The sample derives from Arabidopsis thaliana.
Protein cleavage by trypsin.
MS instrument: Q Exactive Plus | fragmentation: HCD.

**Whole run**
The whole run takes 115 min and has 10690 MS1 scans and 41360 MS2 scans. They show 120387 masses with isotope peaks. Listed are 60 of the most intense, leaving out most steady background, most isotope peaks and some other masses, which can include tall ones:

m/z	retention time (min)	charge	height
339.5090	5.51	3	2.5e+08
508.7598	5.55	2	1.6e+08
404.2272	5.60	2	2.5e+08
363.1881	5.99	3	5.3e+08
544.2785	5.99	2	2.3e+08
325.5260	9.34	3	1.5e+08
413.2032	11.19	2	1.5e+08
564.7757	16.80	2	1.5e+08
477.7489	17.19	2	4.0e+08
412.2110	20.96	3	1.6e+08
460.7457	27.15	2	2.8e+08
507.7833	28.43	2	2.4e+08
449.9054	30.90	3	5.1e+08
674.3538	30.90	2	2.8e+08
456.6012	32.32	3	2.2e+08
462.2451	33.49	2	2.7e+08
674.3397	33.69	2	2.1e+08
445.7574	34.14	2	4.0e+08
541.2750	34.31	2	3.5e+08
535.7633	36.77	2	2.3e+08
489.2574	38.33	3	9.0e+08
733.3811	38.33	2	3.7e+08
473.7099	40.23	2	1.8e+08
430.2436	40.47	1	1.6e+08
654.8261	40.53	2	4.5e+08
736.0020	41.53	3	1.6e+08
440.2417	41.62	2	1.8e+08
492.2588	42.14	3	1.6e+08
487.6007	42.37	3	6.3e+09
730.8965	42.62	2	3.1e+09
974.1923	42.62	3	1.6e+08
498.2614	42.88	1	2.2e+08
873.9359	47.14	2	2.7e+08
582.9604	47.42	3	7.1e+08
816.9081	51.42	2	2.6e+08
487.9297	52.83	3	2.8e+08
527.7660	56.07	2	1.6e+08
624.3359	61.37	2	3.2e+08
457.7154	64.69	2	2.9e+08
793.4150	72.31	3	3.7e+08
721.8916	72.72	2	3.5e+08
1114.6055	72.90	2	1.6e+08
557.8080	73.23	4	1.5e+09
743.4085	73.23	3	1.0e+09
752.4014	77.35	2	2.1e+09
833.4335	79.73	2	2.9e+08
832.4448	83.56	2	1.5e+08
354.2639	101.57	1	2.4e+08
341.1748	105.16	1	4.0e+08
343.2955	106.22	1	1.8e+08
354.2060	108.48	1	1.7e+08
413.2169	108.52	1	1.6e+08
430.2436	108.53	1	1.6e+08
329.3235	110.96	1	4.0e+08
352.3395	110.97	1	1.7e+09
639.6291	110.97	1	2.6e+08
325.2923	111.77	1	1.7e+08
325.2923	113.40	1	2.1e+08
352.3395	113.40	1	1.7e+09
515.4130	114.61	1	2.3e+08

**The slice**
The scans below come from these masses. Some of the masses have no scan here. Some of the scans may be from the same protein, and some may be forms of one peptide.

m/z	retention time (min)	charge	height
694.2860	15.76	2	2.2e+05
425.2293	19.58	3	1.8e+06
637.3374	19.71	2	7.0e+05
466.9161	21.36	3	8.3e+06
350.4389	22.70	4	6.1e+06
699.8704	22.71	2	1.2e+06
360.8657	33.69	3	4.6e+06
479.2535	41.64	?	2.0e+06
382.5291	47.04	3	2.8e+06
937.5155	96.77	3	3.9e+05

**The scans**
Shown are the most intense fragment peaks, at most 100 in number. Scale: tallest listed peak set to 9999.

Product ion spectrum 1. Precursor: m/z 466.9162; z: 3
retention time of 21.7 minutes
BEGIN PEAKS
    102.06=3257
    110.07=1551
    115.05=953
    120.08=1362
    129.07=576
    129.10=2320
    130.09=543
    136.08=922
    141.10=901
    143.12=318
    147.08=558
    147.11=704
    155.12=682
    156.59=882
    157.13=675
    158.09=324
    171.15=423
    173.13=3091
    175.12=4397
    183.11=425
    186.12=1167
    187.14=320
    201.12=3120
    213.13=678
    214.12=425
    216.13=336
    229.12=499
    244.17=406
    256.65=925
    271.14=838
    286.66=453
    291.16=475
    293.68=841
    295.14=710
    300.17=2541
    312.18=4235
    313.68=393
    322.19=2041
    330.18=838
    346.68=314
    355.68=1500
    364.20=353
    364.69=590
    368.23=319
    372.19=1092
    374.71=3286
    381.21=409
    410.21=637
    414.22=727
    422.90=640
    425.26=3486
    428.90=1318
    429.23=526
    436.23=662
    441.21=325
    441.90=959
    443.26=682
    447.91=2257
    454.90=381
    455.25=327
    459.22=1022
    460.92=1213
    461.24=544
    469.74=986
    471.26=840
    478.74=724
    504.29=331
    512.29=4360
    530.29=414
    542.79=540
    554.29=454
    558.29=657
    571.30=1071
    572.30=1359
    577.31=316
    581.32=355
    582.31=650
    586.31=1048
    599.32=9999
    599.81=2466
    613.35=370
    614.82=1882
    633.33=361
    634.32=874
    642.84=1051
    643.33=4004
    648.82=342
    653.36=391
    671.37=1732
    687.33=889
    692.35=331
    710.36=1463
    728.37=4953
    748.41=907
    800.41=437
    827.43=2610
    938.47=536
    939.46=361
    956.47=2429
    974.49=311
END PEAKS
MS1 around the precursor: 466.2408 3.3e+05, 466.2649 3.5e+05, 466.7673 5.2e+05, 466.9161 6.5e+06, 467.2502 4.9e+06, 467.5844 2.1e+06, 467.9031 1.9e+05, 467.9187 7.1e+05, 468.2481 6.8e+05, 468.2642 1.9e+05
Ion assignments:
- y1, 175.12
- y2, 312.18
- y2(2+), 156.59
- y3, 425.26
- y3(2+), 213.13
- y4, 512.29
- y4(2+), 256.65
- y5, 599.32
- y5(2+), 300.17
- y6, 728.37
- y6(2+), 364.69
- y7, 827.43
- y7(2+), 414.22
- y8, 956.47
- y8(2+), 478.74
- y9(2+), 599.81
- y10(2+), 643.33
- b2, 201.12
- b3, 443.26
- b4, 572.30
- b4(2+), 286.66
- b5, 671.37
- b6, 800.41
- b8, 974.49
- y1-17, 158.09
- y5-18, 581.32
- y5-17, 582.31
- y5-18(2+), 291.16
- y6-18, 710.36
- y6-18(2+), 355.68
- y8-18, 938.47
- y8-17, 939.46
- y8-18(2+), 469.74
- y10-18(2+), 634.32
- b2-18, 183.11
- b4-18, 554.29
- b5-18, 653.36
- a2, 173.13
- precursor-18(3+), 460.92
- precursor-17(3+), 461.24
- int EV, 229.12
- int SK(gg), 330.18
- int K(gg)E, 372.19
- int SK(gg)E-18, 441.21
- int SK(gg)E, 459.22
- int K(gg)EV, 471.26
- int SK(gg)EV, 558.29
- imm. E, 102.06
- imm. H, 110.07
Possible sequences:
#1 LSK(gg)EVESSLHR, probability 0.99
Source protein: Sugar transporter ERD6-like 11 (At3g05165, Q94AF9)

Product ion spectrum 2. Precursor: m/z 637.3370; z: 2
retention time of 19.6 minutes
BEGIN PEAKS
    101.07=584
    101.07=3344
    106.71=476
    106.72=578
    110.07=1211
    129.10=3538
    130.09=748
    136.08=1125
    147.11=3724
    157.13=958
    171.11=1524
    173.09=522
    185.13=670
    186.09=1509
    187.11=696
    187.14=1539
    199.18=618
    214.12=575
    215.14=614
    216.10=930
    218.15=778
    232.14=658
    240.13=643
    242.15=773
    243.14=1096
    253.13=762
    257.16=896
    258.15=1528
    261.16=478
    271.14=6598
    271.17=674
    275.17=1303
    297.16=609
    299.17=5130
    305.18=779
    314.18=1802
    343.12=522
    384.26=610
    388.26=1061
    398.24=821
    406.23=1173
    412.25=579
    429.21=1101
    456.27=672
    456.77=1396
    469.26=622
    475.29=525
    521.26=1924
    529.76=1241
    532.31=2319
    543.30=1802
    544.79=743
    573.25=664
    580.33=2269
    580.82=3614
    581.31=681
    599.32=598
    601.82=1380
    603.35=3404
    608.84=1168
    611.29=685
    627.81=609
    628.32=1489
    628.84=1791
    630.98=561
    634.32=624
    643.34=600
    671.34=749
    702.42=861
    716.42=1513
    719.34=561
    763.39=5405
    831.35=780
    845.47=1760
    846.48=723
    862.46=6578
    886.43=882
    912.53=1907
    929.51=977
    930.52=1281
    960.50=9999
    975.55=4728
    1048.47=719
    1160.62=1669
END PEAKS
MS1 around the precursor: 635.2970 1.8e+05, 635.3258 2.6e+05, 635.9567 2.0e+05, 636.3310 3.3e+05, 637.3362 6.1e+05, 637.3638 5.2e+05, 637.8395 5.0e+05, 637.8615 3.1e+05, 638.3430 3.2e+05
Ion assignments:
- y1, 147.11
- y2, 275.17
- y3, 388.26
- y4, 475.29
- y5, 532.31
- y6, 603.35
- y7, 716.42
- y8, 845.47
- y9, 960.50
- y10(2+), 601.82
- b2, 314.18
- b3, 429.21
- b5, 671.34
- b8, 886.43
- y1-18, 129.10
- y1-17, 130.09
- y2-18, 257.16
- y2-17, 258.15
- b2-17, 297.16
- a5, 643.34
- int AGS, 216.10
- int LAG, 242.15
- imm. Q, 101.07
Possible sequences:
#1 AK(gg)DELAGSIQK, probability 0.90
Source protein: Malate dehydrogenase 2, peroxisomal (PMDH2, Q9ZP05)

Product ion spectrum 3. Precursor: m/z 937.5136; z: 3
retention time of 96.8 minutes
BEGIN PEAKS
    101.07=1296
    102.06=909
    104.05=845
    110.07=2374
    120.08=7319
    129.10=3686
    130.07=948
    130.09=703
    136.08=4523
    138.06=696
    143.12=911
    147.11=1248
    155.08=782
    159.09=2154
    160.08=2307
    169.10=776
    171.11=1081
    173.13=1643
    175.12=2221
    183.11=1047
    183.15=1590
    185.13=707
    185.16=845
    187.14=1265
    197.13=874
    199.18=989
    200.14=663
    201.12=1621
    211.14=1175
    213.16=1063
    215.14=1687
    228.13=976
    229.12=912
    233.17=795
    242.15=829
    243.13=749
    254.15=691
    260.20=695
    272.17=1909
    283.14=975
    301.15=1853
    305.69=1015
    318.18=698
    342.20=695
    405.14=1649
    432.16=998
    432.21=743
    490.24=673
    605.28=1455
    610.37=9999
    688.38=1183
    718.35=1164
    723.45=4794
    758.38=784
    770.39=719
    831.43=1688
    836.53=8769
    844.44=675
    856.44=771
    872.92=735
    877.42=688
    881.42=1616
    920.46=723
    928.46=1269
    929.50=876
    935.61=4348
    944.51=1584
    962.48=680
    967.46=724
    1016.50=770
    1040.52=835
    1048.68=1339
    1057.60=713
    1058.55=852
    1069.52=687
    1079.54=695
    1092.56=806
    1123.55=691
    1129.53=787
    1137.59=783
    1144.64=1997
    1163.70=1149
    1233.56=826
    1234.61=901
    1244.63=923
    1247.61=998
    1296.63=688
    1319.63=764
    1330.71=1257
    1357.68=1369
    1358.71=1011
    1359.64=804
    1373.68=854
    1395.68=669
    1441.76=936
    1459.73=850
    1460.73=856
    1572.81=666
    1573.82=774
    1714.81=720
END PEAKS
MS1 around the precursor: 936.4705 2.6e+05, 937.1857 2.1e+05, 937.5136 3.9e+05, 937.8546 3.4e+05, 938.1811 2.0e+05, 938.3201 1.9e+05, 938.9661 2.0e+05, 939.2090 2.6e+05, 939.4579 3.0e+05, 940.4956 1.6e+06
Ion assignments:
- y1, 175.12
- y2, 272.17
- y6, 610.37
- y6(2+), 305.69
- y7, 723.45
- y8, 836.53
- y9, 935.61
- y10, 1048.68
- y11, 1163.70
- b3, 318.18
- b6, 688.38
- b8, 929.50
- b9, 1058.55
- b11, 1244.63
- b12, 1357.68
- b14(2+), 758.38
- b16(2+), 881.42
- b13-17, 1441.76
- b16-17(2+), 872.92
- int LGA, 242.15
- int TGMD, 405.14
- imm. Q, 101.07
- imm. E, 102.06
- imm. M, 104.05
- imm. F, 120.08
Possible sequences:
#1 GFLGAK(gg)QLEDALTGMDLVIIPAGIPR picked at isotope +1, probability 0.99
Source protein: Malate dehydrogenase 2, peroxisomal (PMDH2, Q9ZP05)

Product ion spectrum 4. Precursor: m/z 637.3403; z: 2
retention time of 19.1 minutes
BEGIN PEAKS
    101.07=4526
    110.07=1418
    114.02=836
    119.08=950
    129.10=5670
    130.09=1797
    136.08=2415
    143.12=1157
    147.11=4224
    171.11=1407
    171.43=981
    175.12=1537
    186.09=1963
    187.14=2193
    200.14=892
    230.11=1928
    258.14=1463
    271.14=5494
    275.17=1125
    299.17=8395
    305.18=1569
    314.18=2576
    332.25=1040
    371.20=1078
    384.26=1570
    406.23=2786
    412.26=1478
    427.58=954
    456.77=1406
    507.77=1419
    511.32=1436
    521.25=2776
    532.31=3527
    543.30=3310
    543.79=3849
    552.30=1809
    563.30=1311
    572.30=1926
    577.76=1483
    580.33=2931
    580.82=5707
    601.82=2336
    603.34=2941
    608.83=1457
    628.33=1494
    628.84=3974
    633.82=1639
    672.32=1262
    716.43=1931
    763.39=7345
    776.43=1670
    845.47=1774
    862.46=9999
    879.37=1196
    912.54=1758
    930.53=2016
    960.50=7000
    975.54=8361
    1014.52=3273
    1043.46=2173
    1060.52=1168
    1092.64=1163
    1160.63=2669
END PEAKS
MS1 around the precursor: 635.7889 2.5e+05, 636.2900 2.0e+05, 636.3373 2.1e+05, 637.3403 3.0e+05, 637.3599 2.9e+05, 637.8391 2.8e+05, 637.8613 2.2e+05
Same precursor as scan 2. The peaks in common include that scan's y1, y2, y5, y6, y7, y8, y9 and y10(2+).
Ion assignments:
- y1, 147.11
- y2, 275.17
- y5, 532.31
- y6, 603.34
- y7, 716.43
- y8, 845.47
- y9, 960.50
- y10(2+), 601.82
- b2, 314.18
- y1-18, 129.10
- y1-17, 130.09
- y2-17, 258.14
- precursor-18(2+), 628.33
- imm. Q, 101.07
Possible sequences:
#1 AK(gg)DELAGSIQK, probability 0.99
Source protein: Malate dehydrogenase 2, peroxisomal (PMDH2, Q9ZP05)

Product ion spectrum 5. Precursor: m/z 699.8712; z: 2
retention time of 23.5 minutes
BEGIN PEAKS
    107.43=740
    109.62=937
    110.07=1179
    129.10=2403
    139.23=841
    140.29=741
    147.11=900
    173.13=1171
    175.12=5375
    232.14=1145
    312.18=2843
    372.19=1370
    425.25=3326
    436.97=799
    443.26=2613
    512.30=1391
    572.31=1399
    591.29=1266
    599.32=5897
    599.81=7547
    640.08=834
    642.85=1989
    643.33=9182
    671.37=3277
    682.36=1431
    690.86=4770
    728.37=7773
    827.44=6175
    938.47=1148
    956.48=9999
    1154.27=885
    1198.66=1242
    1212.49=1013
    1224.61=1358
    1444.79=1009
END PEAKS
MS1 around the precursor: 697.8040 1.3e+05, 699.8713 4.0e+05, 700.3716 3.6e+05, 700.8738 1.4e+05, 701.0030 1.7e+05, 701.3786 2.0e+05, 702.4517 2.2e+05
The same neutral mass as scan 1, at another charge, but 2 min later. Shared peaks include scan 1's y2, y4, y5, y6, y7, y8, y9(2+) and y10(2+).
Ion assignments:
- y1, 175.12
- y2, 312.18
- y4, 512.30
- y5, 599.32
- y6, 728.37
- y7, 827.44
- y8, 956.48
- y9(2+), 599.81
- y10(2+), 643.33
- b3, 443.26
- b4, 572.31
- b5, 671.37
- b10, 1224.61
- y8-18, 938.47
- y9-17(2+), 591.29
- b3-18, 425.25
- a2, 173.13
- precursor-18(2+), 690.86
- int K(gg)E, 372.19
- imm. H, 110.07
Possible sequences:
#1 LSK(gg)EVESSLHR, probability 0.99
Source protein: Sugar transporter ERD6-like 11 (At3g05165, Q94AF9)

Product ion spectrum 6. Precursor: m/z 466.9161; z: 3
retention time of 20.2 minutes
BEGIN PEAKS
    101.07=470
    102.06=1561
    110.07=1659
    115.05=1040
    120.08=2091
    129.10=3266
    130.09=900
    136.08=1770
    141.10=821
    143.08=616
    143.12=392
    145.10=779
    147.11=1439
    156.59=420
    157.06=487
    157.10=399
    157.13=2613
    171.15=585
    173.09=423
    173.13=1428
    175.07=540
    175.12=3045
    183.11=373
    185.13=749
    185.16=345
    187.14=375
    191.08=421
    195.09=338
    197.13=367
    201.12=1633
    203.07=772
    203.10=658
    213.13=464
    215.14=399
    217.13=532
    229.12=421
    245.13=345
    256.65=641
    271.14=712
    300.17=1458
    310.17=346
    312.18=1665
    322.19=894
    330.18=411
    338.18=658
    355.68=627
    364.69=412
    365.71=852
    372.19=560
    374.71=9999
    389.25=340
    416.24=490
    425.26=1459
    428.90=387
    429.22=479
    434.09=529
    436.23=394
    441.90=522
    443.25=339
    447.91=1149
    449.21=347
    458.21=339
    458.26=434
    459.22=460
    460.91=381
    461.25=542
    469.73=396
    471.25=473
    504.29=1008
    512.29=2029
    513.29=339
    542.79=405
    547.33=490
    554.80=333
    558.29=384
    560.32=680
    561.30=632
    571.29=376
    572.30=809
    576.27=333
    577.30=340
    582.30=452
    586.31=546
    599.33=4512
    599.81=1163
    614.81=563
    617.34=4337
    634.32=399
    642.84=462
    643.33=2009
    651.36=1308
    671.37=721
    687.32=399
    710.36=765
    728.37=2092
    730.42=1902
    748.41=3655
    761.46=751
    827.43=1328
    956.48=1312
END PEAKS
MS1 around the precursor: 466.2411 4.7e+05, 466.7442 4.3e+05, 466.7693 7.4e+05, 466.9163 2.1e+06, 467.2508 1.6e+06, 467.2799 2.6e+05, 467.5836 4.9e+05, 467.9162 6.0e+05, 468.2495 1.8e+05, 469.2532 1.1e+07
Same precursor as scan 1, but 2 min earlier. Recurring here: scan 1's y5, y5(2+), y6, y6(2+), y7, y8, y9(2+) and y10(2+).
Ion assignments:
- y1, 175.12
- y2, 312.18
- y2(2+), 156.59
- y3, 425.26
- y3(2+), 213.13
- y4, 512.29
- y4(2+), 256.65
- y5, 599.33
- y5(2+), 300.17
- y6, 728.37
- y6(2+), 364.69
- y7, 827.43
- y8, 956.48
- y9(2+), 599.81
- y10(2+), 643.33
- y10(3+), 429.22
- b2, 201.12
- b3, 443.25
- b4, 572.30
- b5, 671.37
- y5-17, 582.30
- y6-18, 710.36
- y6-18(2+), 355.68
- y8-18(2+), 469.73
- y10-18(2+), 634.32
- b2-18, 183.11
- a2, 173.13
- precursor-18(3+), 460.91
- int SLH, 338.18
- int SK(gg)E, 459.22
- int SK(gg)EV, 558.29
- imm. E, 102.06
- imm. H, 110.07
- precursor-18(3+) 13C, 461.25
Possible sequences:
#1 LSK(gg)EVESSLHR, probability 0.99
Source protein: Sugar transporter ERD6-like 11 (At3g05165, Q94AF9)

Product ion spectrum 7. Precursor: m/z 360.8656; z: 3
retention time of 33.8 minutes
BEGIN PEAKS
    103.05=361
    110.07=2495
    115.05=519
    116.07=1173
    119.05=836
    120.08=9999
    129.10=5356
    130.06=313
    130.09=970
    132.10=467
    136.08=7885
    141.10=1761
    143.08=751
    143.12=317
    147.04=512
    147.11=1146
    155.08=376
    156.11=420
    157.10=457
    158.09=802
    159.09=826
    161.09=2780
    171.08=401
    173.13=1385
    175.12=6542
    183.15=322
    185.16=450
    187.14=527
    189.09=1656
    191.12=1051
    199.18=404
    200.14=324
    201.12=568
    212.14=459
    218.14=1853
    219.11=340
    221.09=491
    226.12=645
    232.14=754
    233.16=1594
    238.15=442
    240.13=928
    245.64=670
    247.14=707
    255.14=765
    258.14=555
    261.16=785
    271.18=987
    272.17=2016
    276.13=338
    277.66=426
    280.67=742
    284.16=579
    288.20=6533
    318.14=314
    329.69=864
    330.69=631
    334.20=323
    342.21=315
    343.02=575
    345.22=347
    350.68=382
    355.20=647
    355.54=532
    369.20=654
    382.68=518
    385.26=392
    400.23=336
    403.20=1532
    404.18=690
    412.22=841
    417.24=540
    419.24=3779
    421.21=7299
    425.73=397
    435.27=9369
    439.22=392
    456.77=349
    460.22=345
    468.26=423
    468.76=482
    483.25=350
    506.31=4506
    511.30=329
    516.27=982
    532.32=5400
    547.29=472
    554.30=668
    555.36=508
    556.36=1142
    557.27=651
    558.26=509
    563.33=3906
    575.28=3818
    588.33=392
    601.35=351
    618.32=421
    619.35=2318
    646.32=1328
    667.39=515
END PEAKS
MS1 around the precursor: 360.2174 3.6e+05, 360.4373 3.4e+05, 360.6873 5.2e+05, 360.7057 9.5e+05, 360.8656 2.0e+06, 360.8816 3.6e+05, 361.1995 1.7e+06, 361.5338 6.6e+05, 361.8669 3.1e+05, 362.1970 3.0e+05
Ion assignments:
- y1, 175.12
- y2, 288.20
- y3, 435.27
- y3(2+), 218.14
- y4, 506.31
- y5, 563.33
- y6(2+), 330.69
- b2, 258.14
- b3, 421.21
- b5, 575.28
- b6, 646.32
- y1-17, 158.09
- y2-17, 271.18
- b2-18, 240.13
- b3-18, 403.20
- b3-17, 404.18
- b5-18, 557.27
- a6, 618.32
- int PG, 155.08
- int AF-28, 191.12
- int AF, 219.11
- int PGA, 226.12
- int FI-28, 233.16
- int FI, 261.16
- int GAF, 276.13
- int YPG, 318.14
- imm. F, 120.08
- imm. Y, 136.08
Possible sequences:
#1 KEYPGAFIR, probability 0.99
Source protein: Ribulose bisphosphate carboxylase small subunit 2B, chloroplastic (RBCS-2B, P10797) (or a close relative)

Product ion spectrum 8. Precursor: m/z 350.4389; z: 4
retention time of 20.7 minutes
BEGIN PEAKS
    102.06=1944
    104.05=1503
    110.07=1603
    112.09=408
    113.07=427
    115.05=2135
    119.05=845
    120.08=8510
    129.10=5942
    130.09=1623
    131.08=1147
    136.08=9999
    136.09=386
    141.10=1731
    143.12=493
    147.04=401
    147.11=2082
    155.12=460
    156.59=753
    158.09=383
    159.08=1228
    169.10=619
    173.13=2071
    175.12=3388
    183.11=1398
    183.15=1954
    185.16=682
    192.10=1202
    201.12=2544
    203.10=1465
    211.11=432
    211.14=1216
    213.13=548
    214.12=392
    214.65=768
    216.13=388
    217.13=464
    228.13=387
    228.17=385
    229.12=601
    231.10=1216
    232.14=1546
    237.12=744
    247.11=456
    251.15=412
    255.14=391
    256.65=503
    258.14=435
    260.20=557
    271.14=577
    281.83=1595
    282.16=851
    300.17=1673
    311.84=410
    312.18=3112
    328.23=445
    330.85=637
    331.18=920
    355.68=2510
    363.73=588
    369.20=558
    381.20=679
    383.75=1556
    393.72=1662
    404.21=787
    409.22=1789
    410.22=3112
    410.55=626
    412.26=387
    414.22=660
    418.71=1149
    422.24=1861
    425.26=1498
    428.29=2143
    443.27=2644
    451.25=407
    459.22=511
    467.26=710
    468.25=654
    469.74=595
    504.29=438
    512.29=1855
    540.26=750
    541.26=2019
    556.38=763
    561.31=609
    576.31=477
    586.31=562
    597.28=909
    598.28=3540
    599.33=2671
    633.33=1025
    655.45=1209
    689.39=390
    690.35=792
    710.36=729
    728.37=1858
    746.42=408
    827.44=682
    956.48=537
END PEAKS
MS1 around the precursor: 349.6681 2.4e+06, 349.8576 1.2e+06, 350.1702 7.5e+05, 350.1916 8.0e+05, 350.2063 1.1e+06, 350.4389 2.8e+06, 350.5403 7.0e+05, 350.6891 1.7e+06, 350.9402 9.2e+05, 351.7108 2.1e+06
The same neutral mass as scan 6, at another charge. Recurring here: scan 6's y3(2+), y4, y4(2+), y5, y5(2+), y6, y7 and y8.
Ion assignments:
- y1, 175.12
- y2, 312.18
- y2(2+), 156.59
- y3, 425.26
- y3(2+), 213.13
- y4, 512.29
- y4(2+), 256.65
- y5, 599.33
- y5(2+), 300.17
- y6, 728.37
- y7, 827.44
- y7(2+), 414.22
- y8, 956.48
- b2, 201.12
- y1-17, 158.09
- y6-18, 710.36
- y6-18(2+), 355.68
- y8-18(2+), 469.74
- b2-18, 183.11
- a2, 173.13
- int SK(gg)E, 459.22
- imm. E, 102.06
- imm. H, 110.07
- imm. R-17, 112.09
Possible sequences:
#1 LSK(gg)EVESSLHR, probability 0.99
Source protein: Sugar transporter ERD6-like 11 (At3g05165, Q94AF9)

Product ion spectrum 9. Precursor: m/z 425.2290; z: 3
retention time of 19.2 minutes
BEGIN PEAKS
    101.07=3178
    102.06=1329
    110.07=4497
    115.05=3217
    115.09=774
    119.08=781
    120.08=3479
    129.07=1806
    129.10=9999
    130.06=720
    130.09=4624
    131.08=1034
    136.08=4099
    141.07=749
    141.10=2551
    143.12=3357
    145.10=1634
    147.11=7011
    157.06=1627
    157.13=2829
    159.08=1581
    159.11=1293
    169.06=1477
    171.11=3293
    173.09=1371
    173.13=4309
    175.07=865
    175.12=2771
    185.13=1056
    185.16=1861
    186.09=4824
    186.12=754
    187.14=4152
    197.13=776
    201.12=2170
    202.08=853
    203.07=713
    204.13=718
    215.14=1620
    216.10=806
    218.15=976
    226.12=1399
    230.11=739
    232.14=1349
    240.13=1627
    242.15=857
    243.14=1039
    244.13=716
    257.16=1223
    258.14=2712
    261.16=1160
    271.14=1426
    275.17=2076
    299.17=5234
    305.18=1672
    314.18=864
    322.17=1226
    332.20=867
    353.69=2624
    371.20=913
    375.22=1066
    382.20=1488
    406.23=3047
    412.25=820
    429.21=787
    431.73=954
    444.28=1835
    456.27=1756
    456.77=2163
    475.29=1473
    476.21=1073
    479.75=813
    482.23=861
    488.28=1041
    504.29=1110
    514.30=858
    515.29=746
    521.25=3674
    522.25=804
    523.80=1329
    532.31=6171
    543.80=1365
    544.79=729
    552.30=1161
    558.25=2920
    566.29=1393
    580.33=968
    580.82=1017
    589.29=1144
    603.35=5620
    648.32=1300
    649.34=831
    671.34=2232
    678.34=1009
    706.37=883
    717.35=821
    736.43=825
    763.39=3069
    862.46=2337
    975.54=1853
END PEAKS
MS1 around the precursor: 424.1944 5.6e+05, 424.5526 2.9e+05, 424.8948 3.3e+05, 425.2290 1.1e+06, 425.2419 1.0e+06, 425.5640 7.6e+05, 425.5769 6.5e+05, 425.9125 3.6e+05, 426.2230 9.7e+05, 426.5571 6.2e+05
Same neutral mass as scan 4, at another charge and at about the same time. The peaks in common include that scan's b2, y1, y2, y5 and y6.
Ion assignments:
- y1, 147.11
- y2, 275.17
- y4, 475.29
- y5, 532.31
- y6, 603.35
- b2, 314.18
- b3, 429.21
- b4, 558.25
- b5, 671.34
- y1-18, 129.10
- y1-17, 130.09
- y2-18, 257.16
- y2-17, 258.14
- y5-18, 514.30
- y5-17, 515.29
- imm. Q, 101.07
- imm. E, 102.06
Possible sequences:
#1 AK(gg)DELAGSIQK, probability 0.99
Source protein: Malate dehydrogenase 2, peroxisomal (PMDH2, Q9ZP05)

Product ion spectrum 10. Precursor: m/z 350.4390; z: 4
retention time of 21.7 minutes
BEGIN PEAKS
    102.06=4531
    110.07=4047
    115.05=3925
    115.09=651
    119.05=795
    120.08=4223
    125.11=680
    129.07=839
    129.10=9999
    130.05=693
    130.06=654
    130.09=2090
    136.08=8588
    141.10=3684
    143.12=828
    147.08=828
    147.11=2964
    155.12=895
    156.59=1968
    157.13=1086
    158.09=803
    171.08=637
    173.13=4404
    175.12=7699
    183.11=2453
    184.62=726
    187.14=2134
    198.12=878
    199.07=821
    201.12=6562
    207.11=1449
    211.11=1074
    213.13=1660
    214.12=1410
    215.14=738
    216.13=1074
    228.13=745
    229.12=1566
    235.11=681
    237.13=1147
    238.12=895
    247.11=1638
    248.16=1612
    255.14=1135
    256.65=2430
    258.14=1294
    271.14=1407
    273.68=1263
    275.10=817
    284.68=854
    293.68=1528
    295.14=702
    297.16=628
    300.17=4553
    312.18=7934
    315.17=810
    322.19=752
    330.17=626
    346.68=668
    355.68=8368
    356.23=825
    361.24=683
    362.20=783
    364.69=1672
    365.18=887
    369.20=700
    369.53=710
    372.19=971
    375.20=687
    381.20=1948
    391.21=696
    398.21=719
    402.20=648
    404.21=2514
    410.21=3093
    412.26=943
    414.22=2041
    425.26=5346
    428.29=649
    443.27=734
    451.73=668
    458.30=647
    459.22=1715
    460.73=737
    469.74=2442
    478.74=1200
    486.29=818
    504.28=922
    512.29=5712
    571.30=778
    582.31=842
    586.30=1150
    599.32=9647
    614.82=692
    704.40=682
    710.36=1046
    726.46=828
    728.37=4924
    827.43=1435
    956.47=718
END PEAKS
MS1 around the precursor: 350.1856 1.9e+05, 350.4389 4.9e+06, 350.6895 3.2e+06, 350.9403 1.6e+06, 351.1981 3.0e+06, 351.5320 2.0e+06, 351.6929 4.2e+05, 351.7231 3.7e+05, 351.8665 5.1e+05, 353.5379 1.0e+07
Same neutral mass as scan 1, at another charge and at about the same time. The peaks in common include scan 1's y5, y5(2+), y6, y6(2+), y7, y7(2+), y8 and y8(2+).
Ion assignments:
- y1, 175.12
- y2, 312.18
- y2(2+), 156.59
- y3, 425.26
- y3(2+), 213.13
- y4, 512.29
- y4(2+), 256.65
- y5, 599.32
- y5(2+), 300.17
- y6, 728.37
- y6(2+), 364.69
- y7, 827.43
- y7(2+), 414.22
- y8, 956.47
- y8(2+), 478.74
- b2, 201.12
- y1-17, 158.09
- y6-18, 710.36
- y6-18(2+), 355.68
- y8-18(2+), 469.74
- b2-18, 183.11
- a2, 173.13
- int EV-18, 211.11
- int EV, 229.12
- int SK(gg), 330.17
- int K(gg)E, 372.19
- int SK(gg)E, 459.22
- imm. E, 102.06
- imm. H, 110.07
Possible sequences:
#1 LSK(gg)EVESSLHR, probability 0.99
Source protein: Sugar transporter ERD6-like 11 (At3g05165, Q94AF9)

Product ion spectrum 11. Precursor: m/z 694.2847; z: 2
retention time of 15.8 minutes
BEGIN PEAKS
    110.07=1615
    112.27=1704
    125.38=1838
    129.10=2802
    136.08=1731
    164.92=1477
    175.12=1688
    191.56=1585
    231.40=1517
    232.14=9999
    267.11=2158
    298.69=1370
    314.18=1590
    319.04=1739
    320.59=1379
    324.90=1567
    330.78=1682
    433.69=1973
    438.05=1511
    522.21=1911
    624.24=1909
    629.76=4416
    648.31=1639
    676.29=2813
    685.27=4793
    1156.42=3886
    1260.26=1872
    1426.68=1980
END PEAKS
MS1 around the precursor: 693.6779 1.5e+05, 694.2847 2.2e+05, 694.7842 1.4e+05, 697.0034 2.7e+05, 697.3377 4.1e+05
Ion assignments:
- y1, 175.12
- y2, 232.14
- b10, 1156.42
- precursor-18(2+), 685.27
- imm. Y, 136.08
Possible sequences:
#1 MDNM(ox)DGAELYGR, probability 0.45
#2 M(ox)DNMDGAELYGR, probability 0.15
Too few site-determining ions to place the modification firmly.
Source protein: hypothetical protein (At1g13690, A0A178WKP3), if the peptide is right

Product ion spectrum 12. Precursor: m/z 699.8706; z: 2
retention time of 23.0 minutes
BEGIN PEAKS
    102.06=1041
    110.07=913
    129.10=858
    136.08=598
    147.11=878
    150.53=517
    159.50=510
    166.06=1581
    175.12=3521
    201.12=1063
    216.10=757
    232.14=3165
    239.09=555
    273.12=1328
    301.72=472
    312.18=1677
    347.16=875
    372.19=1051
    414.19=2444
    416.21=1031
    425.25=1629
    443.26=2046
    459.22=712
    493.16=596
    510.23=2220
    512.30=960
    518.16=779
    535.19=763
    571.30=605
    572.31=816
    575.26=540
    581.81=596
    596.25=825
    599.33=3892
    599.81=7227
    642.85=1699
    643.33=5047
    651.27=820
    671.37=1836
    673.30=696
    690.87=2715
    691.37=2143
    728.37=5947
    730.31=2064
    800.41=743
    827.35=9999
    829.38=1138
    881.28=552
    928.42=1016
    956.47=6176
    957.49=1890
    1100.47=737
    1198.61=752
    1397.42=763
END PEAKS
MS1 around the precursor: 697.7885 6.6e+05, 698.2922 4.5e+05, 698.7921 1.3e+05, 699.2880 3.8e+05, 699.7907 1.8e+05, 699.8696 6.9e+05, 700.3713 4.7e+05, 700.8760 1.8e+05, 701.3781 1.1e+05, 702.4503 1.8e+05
Same neutral mass as scan 1, in a different charge state. Shared peaks include that scan's y2, y3, y4, y5, y6, y8, y9(2+) and y10(2+).
Ion assignments:
- y1, 175.12
- y2, 312.18
- y3, 425.25
- y4, 512.30
- y5, 599.33
- y6, 728.37
- y8, 956.47
- y9, 1198.61
- y9(2+), 599.81
- y10(2+), 643.33
- b2, 201.12
- b3, 443.26
- b4, 572.31
- b5, 671.37
- b6, 800.41
- precursor-18(2+), 690.87
- precursor-17(2+), 691.37
- int K(gg)E, 372.19
- int SK(gg)E, 459.22
- imm. E, 102.06
- imm. H, 110.07
Possible sequences:
#1 LSK(gg)EVESSLHR, probability 0.99
Source protein: Sugar transporter ERD6-like 11 (At3g05165, Q94AF9)

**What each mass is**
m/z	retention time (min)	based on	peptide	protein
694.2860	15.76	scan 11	MDNM(ox)DGAELYGR (only a guess)	hypothetical protein (A0A178WKP3), if the peptide is right
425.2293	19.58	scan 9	AK(gg)DELAGSIQK	PMDH2
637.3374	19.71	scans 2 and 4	AK(gg)DELAGSIQK	PMDH2
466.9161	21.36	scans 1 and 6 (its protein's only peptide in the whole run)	LSK(gg)EVESSLHR	At3g05165 (rests on one peptide)
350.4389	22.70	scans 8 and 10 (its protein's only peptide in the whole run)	LSK(gg)EVESSLHR	At3g05165 (rests on one peptide)
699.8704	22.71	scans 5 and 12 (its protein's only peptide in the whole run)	LSK(gg)EVESSLHR	At3g05165 (rests on one peptide)
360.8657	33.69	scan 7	KEYPGAFIR	RBCS-2B (or a close relative)
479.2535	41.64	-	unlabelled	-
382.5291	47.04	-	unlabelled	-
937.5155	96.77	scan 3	GFLGAK(gg)QLEDALTGMDLVIIPAGIPR picked at isotope +1	PMDH2

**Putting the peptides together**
- Scans 2, 3, 4 and 9: 2 peptides of Malate dehydrogenase 2, peroxisomal (PMDH2, Q9ZP05). These scans cover residues 97-122 and 337-347 of its 354 residues.